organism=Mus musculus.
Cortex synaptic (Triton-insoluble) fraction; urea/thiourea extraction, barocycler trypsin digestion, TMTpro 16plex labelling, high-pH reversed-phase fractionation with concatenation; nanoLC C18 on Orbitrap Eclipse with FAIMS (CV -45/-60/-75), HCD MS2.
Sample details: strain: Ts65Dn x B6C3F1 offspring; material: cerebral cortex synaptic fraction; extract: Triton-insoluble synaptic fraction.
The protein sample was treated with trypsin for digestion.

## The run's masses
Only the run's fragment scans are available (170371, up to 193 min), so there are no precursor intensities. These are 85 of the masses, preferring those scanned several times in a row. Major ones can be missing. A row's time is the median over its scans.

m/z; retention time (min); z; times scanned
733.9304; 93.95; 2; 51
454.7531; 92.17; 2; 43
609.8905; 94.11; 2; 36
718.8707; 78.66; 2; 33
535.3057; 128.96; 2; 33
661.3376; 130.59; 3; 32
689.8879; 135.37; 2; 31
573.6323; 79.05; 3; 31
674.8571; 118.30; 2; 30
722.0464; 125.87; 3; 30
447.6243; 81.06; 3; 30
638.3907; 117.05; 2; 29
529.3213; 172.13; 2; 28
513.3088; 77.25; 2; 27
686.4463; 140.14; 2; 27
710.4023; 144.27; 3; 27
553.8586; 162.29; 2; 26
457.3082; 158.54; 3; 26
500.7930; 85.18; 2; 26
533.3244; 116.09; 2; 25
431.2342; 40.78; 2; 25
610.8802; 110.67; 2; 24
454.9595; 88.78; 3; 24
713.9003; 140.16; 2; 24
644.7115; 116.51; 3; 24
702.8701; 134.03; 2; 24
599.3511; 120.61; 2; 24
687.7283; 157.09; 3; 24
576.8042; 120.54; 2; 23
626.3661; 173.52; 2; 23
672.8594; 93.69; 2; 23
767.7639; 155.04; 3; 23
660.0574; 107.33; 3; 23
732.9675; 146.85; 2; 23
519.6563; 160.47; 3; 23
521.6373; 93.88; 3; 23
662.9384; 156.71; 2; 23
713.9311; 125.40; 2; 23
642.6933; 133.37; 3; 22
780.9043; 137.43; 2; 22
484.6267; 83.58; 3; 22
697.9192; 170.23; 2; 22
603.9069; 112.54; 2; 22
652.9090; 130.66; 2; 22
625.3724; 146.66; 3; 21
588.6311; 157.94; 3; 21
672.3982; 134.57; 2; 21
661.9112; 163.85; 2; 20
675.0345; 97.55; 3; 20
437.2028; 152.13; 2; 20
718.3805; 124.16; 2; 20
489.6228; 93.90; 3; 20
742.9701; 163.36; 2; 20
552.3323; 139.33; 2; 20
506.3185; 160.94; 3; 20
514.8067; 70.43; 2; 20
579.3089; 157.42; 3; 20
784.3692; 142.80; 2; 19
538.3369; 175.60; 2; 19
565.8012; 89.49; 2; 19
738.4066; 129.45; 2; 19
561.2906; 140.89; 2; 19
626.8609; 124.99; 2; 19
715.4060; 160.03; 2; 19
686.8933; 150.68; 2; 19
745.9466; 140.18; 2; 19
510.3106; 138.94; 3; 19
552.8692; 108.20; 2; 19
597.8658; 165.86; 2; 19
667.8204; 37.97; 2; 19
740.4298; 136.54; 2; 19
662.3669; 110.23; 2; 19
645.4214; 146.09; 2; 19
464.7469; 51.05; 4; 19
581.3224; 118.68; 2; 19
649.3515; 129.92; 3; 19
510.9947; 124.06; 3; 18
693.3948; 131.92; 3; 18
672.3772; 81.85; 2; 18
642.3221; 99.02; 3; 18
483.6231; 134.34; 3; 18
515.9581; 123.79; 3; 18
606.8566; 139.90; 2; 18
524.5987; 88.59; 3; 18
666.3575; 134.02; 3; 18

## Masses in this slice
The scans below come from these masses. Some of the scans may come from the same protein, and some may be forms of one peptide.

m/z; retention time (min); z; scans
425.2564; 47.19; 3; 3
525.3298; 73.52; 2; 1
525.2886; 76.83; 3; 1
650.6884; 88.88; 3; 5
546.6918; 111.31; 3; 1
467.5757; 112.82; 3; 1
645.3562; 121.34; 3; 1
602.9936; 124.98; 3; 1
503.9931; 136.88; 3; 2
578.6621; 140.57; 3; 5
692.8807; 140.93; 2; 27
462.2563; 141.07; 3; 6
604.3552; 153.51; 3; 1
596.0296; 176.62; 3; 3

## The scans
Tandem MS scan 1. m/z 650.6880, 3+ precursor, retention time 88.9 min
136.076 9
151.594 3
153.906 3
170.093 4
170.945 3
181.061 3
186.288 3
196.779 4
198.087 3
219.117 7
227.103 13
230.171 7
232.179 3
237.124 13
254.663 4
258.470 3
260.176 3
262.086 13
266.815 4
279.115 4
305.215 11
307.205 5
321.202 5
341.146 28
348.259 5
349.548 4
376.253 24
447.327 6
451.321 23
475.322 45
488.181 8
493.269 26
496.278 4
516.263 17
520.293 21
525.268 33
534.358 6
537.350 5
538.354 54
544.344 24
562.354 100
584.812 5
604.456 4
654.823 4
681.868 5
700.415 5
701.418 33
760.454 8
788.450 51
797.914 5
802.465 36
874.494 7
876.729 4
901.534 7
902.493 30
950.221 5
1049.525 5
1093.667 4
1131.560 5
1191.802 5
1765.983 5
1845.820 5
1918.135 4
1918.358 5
Peak identities:
| m/z | ion |
|---|---|
| 562.354 | b3 |
| 538.354 | y2 |
| 788.450 | b5 |
| 475.322 | b2 |
| 802.465 | y4 |
| 701.418 | y3 |
| 902.493 | b6 |
| 341.146 | internal PEN |
| 376.253 | b1 |
| 544.344 | b3-H2O |
| 451.321 | y1 |
| 227.103 | internal PE |
| 262.086 | internal NM[Oxidation] |
| 305.215 | cleaved tag |
| 136.076 | imm Y |
| 488.181 | internal PENM[Oxidation] |
| 760.454 | a5 |
| 901.534 | y5 |
| 874.494 | a6 |
| 534.358 | a3 |
| 447.327 | a2 |
| 1049.525 | b7 |
| 348.259 | a1 |
ID: [TMTpro]-AVSPENM[Oxidation]VTYSK[TMTpro]
Confidence: firm, 99%
Other possibilities: none
From: OX-2 membrane glycoprotein (Cd200, O54901)

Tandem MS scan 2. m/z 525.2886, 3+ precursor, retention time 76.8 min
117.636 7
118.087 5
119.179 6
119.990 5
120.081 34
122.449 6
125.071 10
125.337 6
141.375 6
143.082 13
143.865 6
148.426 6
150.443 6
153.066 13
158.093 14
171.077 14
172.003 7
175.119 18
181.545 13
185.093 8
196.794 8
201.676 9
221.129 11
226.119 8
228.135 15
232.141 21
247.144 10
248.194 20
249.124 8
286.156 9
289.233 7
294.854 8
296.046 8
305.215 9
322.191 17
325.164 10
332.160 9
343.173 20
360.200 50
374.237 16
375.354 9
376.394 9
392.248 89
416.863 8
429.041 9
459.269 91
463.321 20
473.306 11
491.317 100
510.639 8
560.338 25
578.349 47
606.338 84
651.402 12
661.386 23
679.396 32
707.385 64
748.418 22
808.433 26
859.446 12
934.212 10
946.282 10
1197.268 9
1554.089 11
Peak identities:
| m/z | ion |
|---|---|
| 491.317 | b2 |
| 459.269 | y4 |
| 392.248 | b1 |
| 606.338 | y5 |
| 707.385 | y6 |
| 360.200 | y3 |
| 578.349 | b3 |
| 120.081 | imm F |
| 679.396 | b4 |
| 808.433 | y7 |
| 560.338 | b3-H2O |
| 661.386 | b4-H2O |
| 748.418 | b5-H2O |
| 232.141 | y2 |
| 463.321 | a2 |
| 343.173 | y3-NH3 |
| 175.119 | y1 |
| 228.135 | internal VQ |
| 158.093 | y1-NH3 |
| 651.402 | a4 |
| 221.129 | internal TF-CO |
| 473.306 | b2-H2O |
| 247.144 | internal FV |
| 305.215 | cleaved tag |
| 249.124 | internal TF |
ID: [TMTpro]-SVSTSTTFVQGR
Confidence: firm, 99%
Other possibilities: none
From: DnaJ homolog subfamily B member 2 (Dnajb2, Q9QYI5)

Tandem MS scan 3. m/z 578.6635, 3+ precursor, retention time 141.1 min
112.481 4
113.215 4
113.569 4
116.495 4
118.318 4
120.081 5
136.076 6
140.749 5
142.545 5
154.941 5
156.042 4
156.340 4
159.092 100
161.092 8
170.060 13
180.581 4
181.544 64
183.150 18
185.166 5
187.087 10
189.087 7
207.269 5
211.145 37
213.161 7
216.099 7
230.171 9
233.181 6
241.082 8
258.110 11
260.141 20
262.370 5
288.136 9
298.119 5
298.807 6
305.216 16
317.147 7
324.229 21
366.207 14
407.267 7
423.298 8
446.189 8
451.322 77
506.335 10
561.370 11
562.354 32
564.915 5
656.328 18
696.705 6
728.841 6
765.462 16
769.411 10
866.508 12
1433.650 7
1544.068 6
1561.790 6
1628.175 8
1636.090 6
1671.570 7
Peak identities:
| m/z | ion |
|---|---|
| 159.092 | imm W |
| 451.322 | y1 |
| 562.354 | y2-NH3 |
| 324.229 | internal PLI |
| 656.328 | b6 |
| 765.462 | y3 |
| 305.216 | cleaved tag |
| 866.508 | y4 |
| 561.370 | y2-H2O |
| 769.411 | b7 |
| 161.092 | a2 |
| 446.189 | b4 |
| 423.298 | internal PLIV |
| 317.147 | b3 |
| 189.087 | b2 |
ID: TSQEPLIVTWQK[TMTpro]
Confidence: firm, 99%
Other possibilities: none
From: OX-2 membrane glycoprotein (Cd200, O54901)

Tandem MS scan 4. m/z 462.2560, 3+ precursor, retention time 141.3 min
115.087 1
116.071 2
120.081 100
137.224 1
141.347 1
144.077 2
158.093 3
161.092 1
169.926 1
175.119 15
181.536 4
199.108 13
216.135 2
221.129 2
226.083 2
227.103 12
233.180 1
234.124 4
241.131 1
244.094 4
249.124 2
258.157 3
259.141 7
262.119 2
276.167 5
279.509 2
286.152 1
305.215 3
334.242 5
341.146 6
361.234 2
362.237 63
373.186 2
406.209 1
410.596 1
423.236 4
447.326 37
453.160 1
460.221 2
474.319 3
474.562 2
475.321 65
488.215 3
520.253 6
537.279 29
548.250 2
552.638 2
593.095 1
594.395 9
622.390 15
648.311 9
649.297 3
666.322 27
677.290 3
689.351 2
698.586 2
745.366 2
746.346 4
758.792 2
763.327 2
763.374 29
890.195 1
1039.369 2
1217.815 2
Peak identities:
| m/z | ion |
|---|---|
| 120.081 | imm F |
| 475.321 | b2 |
| 362.237 | b1 |
| 447.326 | a2 |
| 763.374 | y6 |
| 537.279 | y4 |
| 666.322 | y5 |
| 622.390 | b3 |
| 175.119 | y1 |
| 199.108 | internal PE-CO |
| 227.103 | internal PE |
| 594.395 | a3 |
| 648.311 | y5-H2O |
| 259.141 | y2-NH3 |
| 341.146 | internal PEN |
| 520.253 | y4-NH3 |
| 276.167 | y2 |
| 334.242 | a1 |
| 423.236 | y3 |
| 244.094 | internal EN |
| 234.124 | internal NF-CO |
| 746.346 | y6-NH3 |
| 305.215 | cleaved tag |
| 649.297 | y5-NH3 |
| 258.157 | y2-H2O |
| 158.093 | y1-NH3 |
| 488.215 | internal FPEN |
| 262.119 | internal NF |
| 373.186 | y6-H2O^2 |
| 745.366 | y6-H2O |
| 249.124 | internal FT |
| 221.129 | internal FT-CO |
| 226.083 | internal EN-H2O |
| 406.209 | y3-NH3 |
ID: [TMTpro]-GLFPENFTR
Confidence: firm, 99%
Other possibilities: none
From: Amphiphysin (Amph, Q7TQF7)

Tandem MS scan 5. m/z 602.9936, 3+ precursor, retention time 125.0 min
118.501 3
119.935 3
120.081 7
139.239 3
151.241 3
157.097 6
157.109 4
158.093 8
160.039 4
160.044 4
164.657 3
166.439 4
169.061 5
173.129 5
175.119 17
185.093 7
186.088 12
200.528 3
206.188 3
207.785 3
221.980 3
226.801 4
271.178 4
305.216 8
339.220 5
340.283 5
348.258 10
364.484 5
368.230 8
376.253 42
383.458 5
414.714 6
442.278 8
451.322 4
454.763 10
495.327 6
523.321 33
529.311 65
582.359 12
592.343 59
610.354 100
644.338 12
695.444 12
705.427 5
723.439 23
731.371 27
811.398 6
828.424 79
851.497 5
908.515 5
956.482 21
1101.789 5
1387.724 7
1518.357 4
Peak identities:
| m/z | ion |
|---|---|
| 610.354 | b3 |
| 828.424 | y8 |
| 529.311 | y5 |
| 592.343 | b3-H2O |
| 376.253 | b1 |
| 523.321 | b2 |
| 731.371 | y7 |
| 723.439 | b4 |
| 956.482 | y10 |
| 175.119 | y1 |
| 644.338 | y6 |
| 695.444 | a4 |
| 186.088 | internal QG |
| 582.359 | a3 |
| 348.258 | a1 |
| 368.230 | y3-NH3 |
| 305.216 | cleaved tag |
| 158.093 | y1-NH3 |
| 442.278 | y4 |
| 185.093 | internal PS |
| 120.081 | imm F |
| 157.097 | internal PS-CO |
| 495.327 | a2 |
| 414.714 | y8^2 |
| 811.398 | y8-NH3 |
| 851.497 | b5 |
| 908.515 | b6 |
| 705.427 | b4-H2O |
| 271.178 | y2-NH3 |
| 157.109 | y1-H2O |
ID: [TMTpro]-AFSIQGAPSDSGPLR
Confidence: firm, 99%
Other possibilities: none
From: Amphiphysin (Amph, Q7TQF7)

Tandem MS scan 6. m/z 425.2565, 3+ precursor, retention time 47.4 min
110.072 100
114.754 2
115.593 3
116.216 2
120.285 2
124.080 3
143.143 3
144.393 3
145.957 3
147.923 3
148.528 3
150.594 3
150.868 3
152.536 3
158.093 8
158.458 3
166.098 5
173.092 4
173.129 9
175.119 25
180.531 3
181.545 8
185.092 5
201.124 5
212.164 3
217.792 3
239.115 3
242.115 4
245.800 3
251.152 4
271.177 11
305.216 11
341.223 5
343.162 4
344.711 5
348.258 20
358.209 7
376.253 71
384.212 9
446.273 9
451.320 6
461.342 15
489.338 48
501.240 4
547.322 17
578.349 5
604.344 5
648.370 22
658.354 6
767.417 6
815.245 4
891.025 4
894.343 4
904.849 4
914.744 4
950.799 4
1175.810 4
Peak identities:
| m/z | ion |
|---|---|
| 110.072 | imm H |
| 376.253 | b1 |
| 489.338 | b2 |
| 175.119 | y1 |
| 648.370 | y6 |
| 348.258 | a1 |
| 547.322 | y5 |
| 461.342 | a2 |
| 271.177 | y2-NH3 |
| 305.216 | cleaved tag |
| 384.212 | y7-H2O^2 |
| 446.273 | y4 |
| 173.129 | internal SL-CO |
| 158.093 | y1-NH3 |
| 358.209 | y3-NH3 |
| 767.417 | y7-H2O |
| 201.124 | internal SL |
| 173.092 | internal TA |
| 251.152 | internal LH |
| 239.115 | internal HT |
ID: [TMTpro]-ALHTTASLR
Confidence: firm, 99%
Other possibilities: none
From: OX-2 membrane glycoprotein (Cd200, O54901)

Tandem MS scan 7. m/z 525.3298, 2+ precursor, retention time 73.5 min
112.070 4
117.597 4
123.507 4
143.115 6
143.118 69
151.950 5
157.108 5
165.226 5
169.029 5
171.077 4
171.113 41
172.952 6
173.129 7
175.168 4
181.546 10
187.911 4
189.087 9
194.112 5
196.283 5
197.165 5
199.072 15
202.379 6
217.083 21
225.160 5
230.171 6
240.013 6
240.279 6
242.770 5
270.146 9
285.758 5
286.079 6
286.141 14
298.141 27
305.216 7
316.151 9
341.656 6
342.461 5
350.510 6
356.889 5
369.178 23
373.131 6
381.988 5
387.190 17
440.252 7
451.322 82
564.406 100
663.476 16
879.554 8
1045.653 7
Peak identities:
| m/z | ion |
|---|---|
| 564.406 | y2 |
| 451.322 | y1 |
| 143.118 | a2 |
| 171.113 | b2 |
| 298.141 | internal VDT-H2O |
| 369.178 | b4-H2O |
| 217.083 | internal DT |
| 387.190 | b4 |
| 663.476 | y3 |
| 199.072 | internal DT-H2O |
| 286.141 | b3 |
| 316.151 | internal VDT |
| 189.087 | internal DT-CO |
| 879.554 | y5 |
| 305.216 | cleaved tag |
ID: AVDTVLK[TMTpro]
Confidence: good, 95%
Other possibilities: none
From: Glycerophosphocholine cholinephosphodiesterase ENPP6 (Enpp6, Q8BGN3)

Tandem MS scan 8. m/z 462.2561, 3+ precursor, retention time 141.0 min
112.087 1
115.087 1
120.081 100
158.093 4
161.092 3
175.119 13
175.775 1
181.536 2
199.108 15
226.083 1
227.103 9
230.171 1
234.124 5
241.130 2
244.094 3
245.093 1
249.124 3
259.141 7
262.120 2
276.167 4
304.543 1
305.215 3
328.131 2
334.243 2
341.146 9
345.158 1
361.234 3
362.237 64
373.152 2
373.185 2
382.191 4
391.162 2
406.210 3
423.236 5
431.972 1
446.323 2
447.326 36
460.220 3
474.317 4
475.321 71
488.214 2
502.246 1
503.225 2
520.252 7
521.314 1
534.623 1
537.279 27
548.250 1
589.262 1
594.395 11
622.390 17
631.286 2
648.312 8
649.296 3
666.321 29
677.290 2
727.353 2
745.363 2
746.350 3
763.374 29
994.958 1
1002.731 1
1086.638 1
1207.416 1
Same precursor as scan 4 and at about the same time. Shared peaks include scan 4's b2, b3, y1, y2, y3, y4, y5 and y6.
Peak identities:
| m/z | ion |
|---|---|
| 120.081 | imm F |
| 475.321 | b2 |
| 362.237 | b1 |
| 447.326 | a2 |
| 763.374 | y6 |
| 666.321 | y5 |
| 537.279 | y4 |
| 622.390 | b3 |
| 199.108 | internal PE-CO |
| 175.119 | y1 |
| 594.395 | a3 |
| 227.103 | internal PE |
| 341.146 | internal PEN |
| 648.312 | y5-H2O |
| 520.252 | y4-NH3 |
| 259.141 | y2-NH3 |
| 423.236 | y3 |
| 234.124 | internal NF-CO |
| 382.191 | y6^2 |
| 276.167 | y2 |
| 158.093 | y1-NH3 |
| 649.296 | y5-NH3 |
| 746.350 | y6-NH3 |
| 406.210 | y3-NH3 |
| 305.215 | cleaved tag |
| 244.094 | internal EN |
| 249.124 | internal FT |
| 488.214 | internal FPEN |
| 745.363 | y6-H2O |
| 262.120 | internal NF |
| 391.162 | internal ENF |
| 334.243 | a1 |
| 373.152 | internal ENF-H2O |
| 373.185 | y6-H2O^2 |
| 226.083 | internal EN-H2O |
| 589.262 | internal PENFT |
| 112.087 | imm R-NH3 |
ID: [TMTpro]-GLFPENFTR
Confidence: firm, 99%
Other possibilities: none
From: Amphiphysin (Amph, Q7TQF7)

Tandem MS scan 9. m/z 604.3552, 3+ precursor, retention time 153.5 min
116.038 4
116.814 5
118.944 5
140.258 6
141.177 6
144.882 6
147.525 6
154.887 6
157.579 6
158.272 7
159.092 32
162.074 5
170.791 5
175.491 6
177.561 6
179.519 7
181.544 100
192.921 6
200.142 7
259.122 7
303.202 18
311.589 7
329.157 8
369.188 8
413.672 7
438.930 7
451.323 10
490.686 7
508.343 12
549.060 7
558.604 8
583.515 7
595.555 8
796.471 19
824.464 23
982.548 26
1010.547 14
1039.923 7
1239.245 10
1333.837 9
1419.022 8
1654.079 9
Peak identities:
| m/z | ion |
|---|---|
| 159.092 | imm W |
| 982.548 | a9 |
| 824.464 | b8 |
| 796.471 | a8 |
| 303.202 | y3^2 |
| 1010.547 | b9 |
| 508.343 | y2 |
| 451.323 | y1 |
| 329.157 | b3 |
ID: DRGPVVSLWPVPGK[TMTpro]
Confidence: good, 85%
Other possibilities: none of these, speculative, 15%
From: Glycerophosphocholine cholinephosphodiesterase ENPP6 (Enpp6, Q8BGN3)

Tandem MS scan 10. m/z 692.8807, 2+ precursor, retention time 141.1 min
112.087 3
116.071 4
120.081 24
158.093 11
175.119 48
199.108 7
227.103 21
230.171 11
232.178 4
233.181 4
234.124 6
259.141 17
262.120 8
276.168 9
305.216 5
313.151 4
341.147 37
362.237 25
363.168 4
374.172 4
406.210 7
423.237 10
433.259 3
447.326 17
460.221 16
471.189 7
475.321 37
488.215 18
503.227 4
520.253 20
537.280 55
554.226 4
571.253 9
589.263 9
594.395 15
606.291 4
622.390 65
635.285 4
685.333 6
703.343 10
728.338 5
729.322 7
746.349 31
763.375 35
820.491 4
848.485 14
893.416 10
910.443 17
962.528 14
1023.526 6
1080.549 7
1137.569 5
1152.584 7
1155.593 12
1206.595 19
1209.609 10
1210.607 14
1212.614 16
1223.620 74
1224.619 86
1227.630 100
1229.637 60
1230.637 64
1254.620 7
The same neutral mass as scan 8, in a different charge state and at about the same time. The peaks in common include that scan's b1, b2, b3, y1, y2, y3, y4 and y6.
Peak identities:
| m/z | ion |
|---|---|
| 622.390 | b3 |
| 537.280 | y4 |
| 175.119 | y1 |
| 341.147 | internal PEN |
| 475.321 | b2 |
| 763.375 | y6 |
| 746.349 | y6-NH3 |
| 362.237 | b1 |
| 120.081 | imm F |
| 227.103 | internal PE |
| 520.253 | y4-NH3 |
| 488.215 | internal FPEN |
| 910.443 | y7 |
| 259.141 | y2-NH3 |
| 447.326 | a2 |
| 594.395 | a3 |
| 962.528 | b6 |
| 848.485 | b5 |
| 158.093 | y1-NH3 |
| 423.237 | y3 |
| 893.416 | y7-NH3 |
| 276.168 | y2 |
| 589.263 | internal PENFT |
| 262.120 | internal NF |
| 406.210 | y3-NH3 |
| 199.108 | internal PE-CO |
| 234.124 | internal NF-CO |
| 1023.526 | y8 |
| 305.216 | cleaved tag |
| 374.172 | internal FPE |
| 820.491 | a5 |
| 363.168 | internal NFT |
| 112.087 | imm R-NH3 |
ID: [TMTpro]-GLFPENFTR
Confidence: firm, 99%
Other possibilities: none
From: Amphiphysin (Amph, Q7TQF7)

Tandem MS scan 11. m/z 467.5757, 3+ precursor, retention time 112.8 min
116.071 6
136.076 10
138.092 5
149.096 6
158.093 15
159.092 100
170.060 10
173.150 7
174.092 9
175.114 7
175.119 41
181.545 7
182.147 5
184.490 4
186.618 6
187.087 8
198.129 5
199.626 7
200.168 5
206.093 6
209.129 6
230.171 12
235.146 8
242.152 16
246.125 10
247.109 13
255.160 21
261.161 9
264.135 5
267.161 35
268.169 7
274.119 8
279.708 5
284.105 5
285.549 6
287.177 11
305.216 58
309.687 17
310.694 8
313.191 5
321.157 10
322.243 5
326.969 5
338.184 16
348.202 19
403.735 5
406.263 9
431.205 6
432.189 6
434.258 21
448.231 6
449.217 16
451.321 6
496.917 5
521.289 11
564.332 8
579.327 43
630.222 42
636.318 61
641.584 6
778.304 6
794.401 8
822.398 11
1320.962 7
Peak identities:
| m/z | ion |
|---|---|
| 159.092 | imm W |
| 636.318 | b3 |
| 305.216 | cleaved tag |
| 579.327 | y4 |
| 175.119 | y1 |
| 434.258 | b1 |
| 242.152 | internal LQ |
| 449.217 | y3-NH3 |
| 338.184 | y2 |
| 158.093 | y1-NH3 |
| 822.398 | b4 |
| 521.289 | b2 |
| 136.076 | imm Y |
| 321.157 | y2-NH3 |
| 406.263 | a1 |
| 794.401 | a4 |
| 448.231 | y3-H2O |
ID: [TMTpro]-ESDWLQYR
Confidence: firm, 99%
Other possibilities: none
From: Amphiphysin (Amph, Q7TQF7)

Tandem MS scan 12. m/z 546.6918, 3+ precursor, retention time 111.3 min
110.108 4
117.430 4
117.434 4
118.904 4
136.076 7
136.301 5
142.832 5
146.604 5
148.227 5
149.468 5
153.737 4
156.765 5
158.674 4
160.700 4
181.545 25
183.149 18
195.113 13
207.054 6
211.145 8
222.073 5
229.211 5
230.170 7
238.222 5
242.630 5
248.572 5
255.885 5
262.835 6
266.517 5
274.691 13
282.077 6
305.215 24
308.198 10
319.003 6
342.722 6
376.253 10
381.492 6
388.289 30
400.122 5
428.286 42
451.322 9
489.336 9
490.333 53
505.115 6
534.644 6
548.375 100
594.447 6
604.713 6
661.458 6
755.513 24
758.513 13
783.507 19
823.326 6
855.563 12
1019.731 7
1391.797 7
Peak identities:
| m/z | ion |
|---|---|
| 548.375 | y2 |
| 490.333 | b2 |
| 428.286 | y5^2 |
| 305.215 | cleaved tag |
| 755.513 | a5 |
| 783.507 | b5 |
| 183.149 | internal PL-CO |
| 274.691 | y2^2 |
| 758.513 | y4 |
| 195.113 | internal PP |
| 855.563 | y5 |
| 308.198 | internal PPL |
| 451.322 | y1 |
| 211.145 | internal PL |
| 342.722 | b4^2 |
| 661.458 | y3 |
ID: K[TMTpro]GPPVPPLPK[TMTpro]
Confidence: good, 95%
Other possibilities: none
From: Amphiphysin (Amph, Q7TQF7)

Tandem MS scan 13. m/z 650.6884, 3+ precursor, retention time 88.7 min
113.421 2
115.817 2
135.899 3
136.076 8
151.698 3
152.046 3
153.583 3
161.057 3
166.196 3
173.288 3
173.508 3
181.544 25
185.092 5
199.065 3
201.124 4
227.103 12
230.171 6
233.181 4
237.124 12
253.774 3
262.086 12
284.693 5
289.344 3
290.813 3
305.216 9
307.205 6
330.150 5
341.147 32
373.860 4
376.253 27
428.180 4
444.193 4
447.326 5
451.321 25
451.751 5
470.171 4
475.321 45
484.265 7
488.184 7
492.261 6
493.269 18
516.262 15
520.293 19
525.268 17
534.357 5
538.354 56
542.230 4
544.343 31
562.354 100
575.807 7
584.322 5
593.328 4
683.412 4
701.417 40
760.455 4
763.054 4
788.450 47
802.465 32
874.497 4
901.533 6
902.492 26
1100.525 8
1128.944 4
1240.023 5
The same precursor as scan 1 and at about the same time. Shared peaks include that scan's b3, b5, b6, y1, y2, y3, y4 and y5.
Peak identities:
| m/z | ion |
|---|---|
| 562.354 | b3 |
| 538.354 | y2 |
| 788.450 | b5 |
| 475.321 | b2 |
| 701.417 | y3 |
| 341.147 | internal PEN |
| 802.465 | y4 |
| 544.343 | b3-H2O |
| 376.253 | b1 |
| 902.492 | b6 |
| 451.321 | y1 |
| 262.086 | internal NM[Oxidation] |
| 227.103 | internal PE |
| 305.216 | cleaved tag |
| 136.076 | imm Y |
| 488.184 | internal PENM[Oxidation] |
| 901.533 | y5 |
| 447.326 | a2 |
| 534.357 | a3 |
| 185.092 | internal SP |
| 874.497 | a6 |
| 201.124 | internal VT |
| 760.455 | a5 |
| 428.180 | internal SPEN |
| 683.412 | y3-H2O |
ID: [TMTpro]-AVSPENM[Oxidation]VTYSK[TMTpro]
Confidence: firm, 99%
Other possibilities: none
From: OX-2 membrane glycoprotein (Cd200, O54901)

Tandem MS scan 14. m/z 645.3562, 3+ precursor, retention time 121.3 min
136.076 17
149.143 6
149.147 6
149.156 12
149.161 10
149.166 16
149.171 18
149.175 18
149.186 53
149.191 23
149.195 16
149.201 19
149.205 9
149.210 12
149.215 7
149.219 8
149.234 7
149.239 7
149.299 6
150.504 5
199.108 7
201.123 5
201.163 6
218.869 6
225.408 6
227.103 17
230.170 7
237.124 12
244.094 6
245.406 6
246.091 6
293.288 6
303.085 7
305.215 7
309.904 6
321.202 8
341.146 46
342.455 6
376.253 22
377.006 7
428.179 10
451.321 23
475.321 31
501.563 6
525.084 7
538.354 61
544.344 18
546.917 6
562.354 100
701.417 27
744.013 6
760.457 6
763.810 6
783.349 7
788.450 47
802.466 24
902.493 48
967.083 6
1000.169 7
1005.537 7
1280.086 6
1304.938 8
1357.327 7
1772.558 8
Against scan 1, the neutral mass is about 16.00 Da lighter. The peaks in common include that scan's b2, b3, b5, b6, y1, y2, y3 and y4.
Peak identities:
| m/z | ion |
|---|---|
| 562.354 | b3 |
| 538.354 | y2 |
| 902.493 | b6 |
| 788.450 | b5 |
| 341.146 | internal PEN |
| 475.321 | b2 |
| 701.417 | y3 |
| 802.466 | y4 |
| 451.321 | y1 |
| 376.253 | b1 |
| 544.344 | b3-H2O |
| 227.103 | internal PE |
| 136.076 | imm Y |
| 428.179 | internal SPEN |
| 305.215 | cleaved tag |
| 199.108 | internal PE-CO |
| 760.457 | a5 |
| 244.094 | internal EN |
| 246.091 | internal NM |
| 201.123 | internal VT |
ID: [TMTpro]-AVSPENMVTYSK[TMTpro]
Confidence: firm, 99%
Other possibilities: none
From: OX-2 membrane glycoprotein (Cd200, O54901)

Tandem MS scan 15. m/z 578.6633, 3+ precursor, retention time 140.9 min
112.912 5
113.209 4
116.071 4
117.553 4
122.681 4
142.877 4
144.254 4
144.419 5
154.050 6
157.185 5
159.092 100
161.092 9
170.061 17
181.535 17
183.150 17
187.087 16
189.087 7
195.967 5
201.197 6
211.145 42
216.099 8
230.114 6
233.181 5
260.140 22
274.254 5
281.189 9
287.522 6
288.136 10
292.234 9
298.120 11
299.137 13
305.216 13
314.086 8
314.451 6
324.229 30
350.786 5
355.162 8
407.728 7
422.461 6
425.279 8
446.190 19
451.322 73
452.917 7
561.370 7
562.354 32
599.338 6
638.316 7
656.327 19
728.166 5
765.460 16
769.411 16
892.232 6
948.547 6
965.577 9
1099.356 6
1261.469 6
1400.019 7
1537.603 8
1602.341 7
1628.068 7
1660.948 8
The same precursor as scan 3 and at about the same time. Shared peaks include that scan's b2, b4, b6, b7, y1 and y3.
Peak identities:
| m/z | ion |
|---|---|
| 159.092 | imm W |
| 451.322 | y1 |
| 211.145 | internal PL |
| 562.354 | y2-NH3 |
| 324.229 | internal PLI |
| 260.140 | internal TW-CO |
| 446.190 | b4 |
| 656.327 | b6 |
| 183.150 | internal PL-CO |
| 765.460 | y3 |
| 769.411 | b7 |
| 305.216 | cleaved tag |
| 299.137 | b3-H2O |
| 288.136 | internal TW |
| 161.092 | a2 |
| 965.577 | y5 |
| 355.162 | internal QEP |
| 216.099 | internal SQ |
| 189.087 | b2 |
| 638.316 | b6-H2O |
| 561.370 | y2-H2O |
| 948.547 | y5-NH3 |
ID: TSQEPLIVTWQK[TMTpro]
Confidence: firm, 99%
Other possibilities: none
From: OX-2 membrane glycoprotein (Cd200, O54901)

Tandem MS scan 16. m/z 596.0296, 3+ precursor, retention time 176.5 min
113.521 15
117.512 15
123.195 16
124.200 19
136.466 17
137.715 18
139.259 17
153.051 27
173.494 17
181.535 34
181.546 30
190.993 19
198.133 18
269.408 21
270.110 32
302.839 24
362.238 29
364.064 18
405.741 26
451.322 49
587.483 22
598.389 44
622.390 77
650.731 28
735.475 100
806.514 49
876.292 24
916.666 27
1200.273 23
Peak identities:
| m/z | ion |
|---|---|
| 735.475 | b4 |
| 622.390 | b3 |
| 451.322 | y1 |
| 806.514 | b5 |
| 598.389 | y2 |
| 270.110 | internal GPD |
| 362.238 | b1 |
| 405.741 | y4^2 |
ID: [TMTpro]-GIFLAIGPDFK[TMTpro]
Confidence: firm, 99%
Other possibilities: none
From: Glycerophosphocholine cholinephosphodiesterase ENPP6 (Enpp6, Q8BGN3)

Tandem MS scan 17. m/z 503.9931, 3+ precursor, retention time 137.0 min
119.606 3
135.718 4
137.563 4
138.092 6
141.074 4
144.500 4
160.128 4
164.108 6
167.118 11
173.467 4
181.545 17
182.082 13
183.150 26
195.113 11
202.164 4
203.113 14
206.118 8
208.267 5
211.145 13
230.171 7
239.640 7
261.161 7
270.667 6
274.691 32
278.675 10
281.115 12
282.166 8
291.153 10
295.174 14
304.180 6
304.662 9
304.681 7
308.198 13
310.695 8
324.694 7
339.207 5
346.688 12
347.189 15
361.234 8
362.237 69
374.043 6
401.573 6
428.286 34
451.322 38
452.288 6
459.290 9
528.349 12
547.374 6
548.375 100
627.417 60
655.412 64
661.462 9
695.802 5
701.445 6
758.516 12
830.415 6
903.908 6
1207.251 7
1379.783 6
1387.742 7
Against scan 12, this peptide measures about 128.10 Da lighter. Shared peaks include scan 12's y1, y2, y2^2, y3, y4 and y5^2. Shifted by that mass: scan 12's b2 to 362.237 (b1 here), b5 to 655.412 (b4 here).
Peak identities:
| m/z | ion |
|---|---|
| 548.375 | y2 |
| 362.237 | b1 |
| 655.412 | b4 |
| 627.417 | a4 |
| 451.322 | y1 |
| 428.286 | y5^2 |
| 274.691 | y2^2 |
| 183.150 | internal PL-CO |
| 308.198 | internal PPL |
| 211.145 | internal PL |
| 758.516 | y4 |
| 528.349 | a3 |
| 195.113 | internal PP |
| 167.118 | internal PP-CO |
| 459.290 | b2 |
| 661.462 | y3 |
ID: [TMTpro]-GPPVPPLPK[TMTpro]
Confidence: firm, 99%
Other possibilities: none
From: Amphiphysin (Amph, Q7TQF7)

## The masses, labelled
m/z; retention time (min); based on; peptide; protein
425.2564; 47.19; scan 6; [TMTpro]-ALHTTASLR; Cd200
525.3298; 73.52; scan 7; AVDTVLK[TMTpro]; Enpp6
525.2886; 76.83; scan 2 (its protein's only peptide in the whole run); [TMTpro]-SVSTSTTFVQGR; Dnajb2 (rests on one peptide)
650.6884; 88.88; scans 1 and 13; [TMTpro]-AVSPENM[Oxidation]VTYSK[TMTpro]; Cd200
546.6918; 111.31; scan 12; K[TMTpro]GPPVPPLPK[TMTpro]; Amph
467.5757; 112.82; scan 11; [TMTpro]-ESDWLQYR; Amph
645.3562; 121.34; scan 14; [TMTpro]-AVSPENMVTYSK[TMTpro]; Cd200
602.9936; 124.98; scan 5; [TMTpro]-AFSIQGAPSDSGPLR; Amph
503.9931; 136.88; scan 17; [TMTpro]-GPPVPPLPK[TMTpro]; Amph
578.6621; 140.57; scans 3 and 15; TSQEPLIVTWQK[TMTpro]; Cd200
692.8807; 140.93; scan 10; [TMTpro]-GLFPENFTR; Amph
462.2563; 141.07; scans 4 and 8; [TMTpro]-GLFPENFTR; Amph
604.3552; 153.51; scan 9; DRGPVVSLWPVPGK[TMTpro]; Enpp6
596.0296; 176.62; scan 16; [TMTpro]-GIFLAIGPDFK[TMTpro]; Enpp6

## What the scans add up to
- Scans 1, 3, 6, 13, 14 and 15: 3 peptides of OX-2 membrane glycoprotein (Cd200, O54901). These scans cover residues 42-50, 55-66 and 69-80 of its 278 residues.
- Scans 4, 5, 8, 10, 11, 12 and 17: 5 peptides of Amphiphysin (Amph, Q7TQF7). These scans cover residues 242-256, 299-308, 661-668 and 675-683 of its 686 residues.
- Scans 7, 9 and 16: 3 peptides of Glycerophosphocholine cholinephosphodiesterase ENPP6 (Enpp6, Q8BGN3). These scans cover residues 212-218, 269-282 and 365-375 of its 440 residues.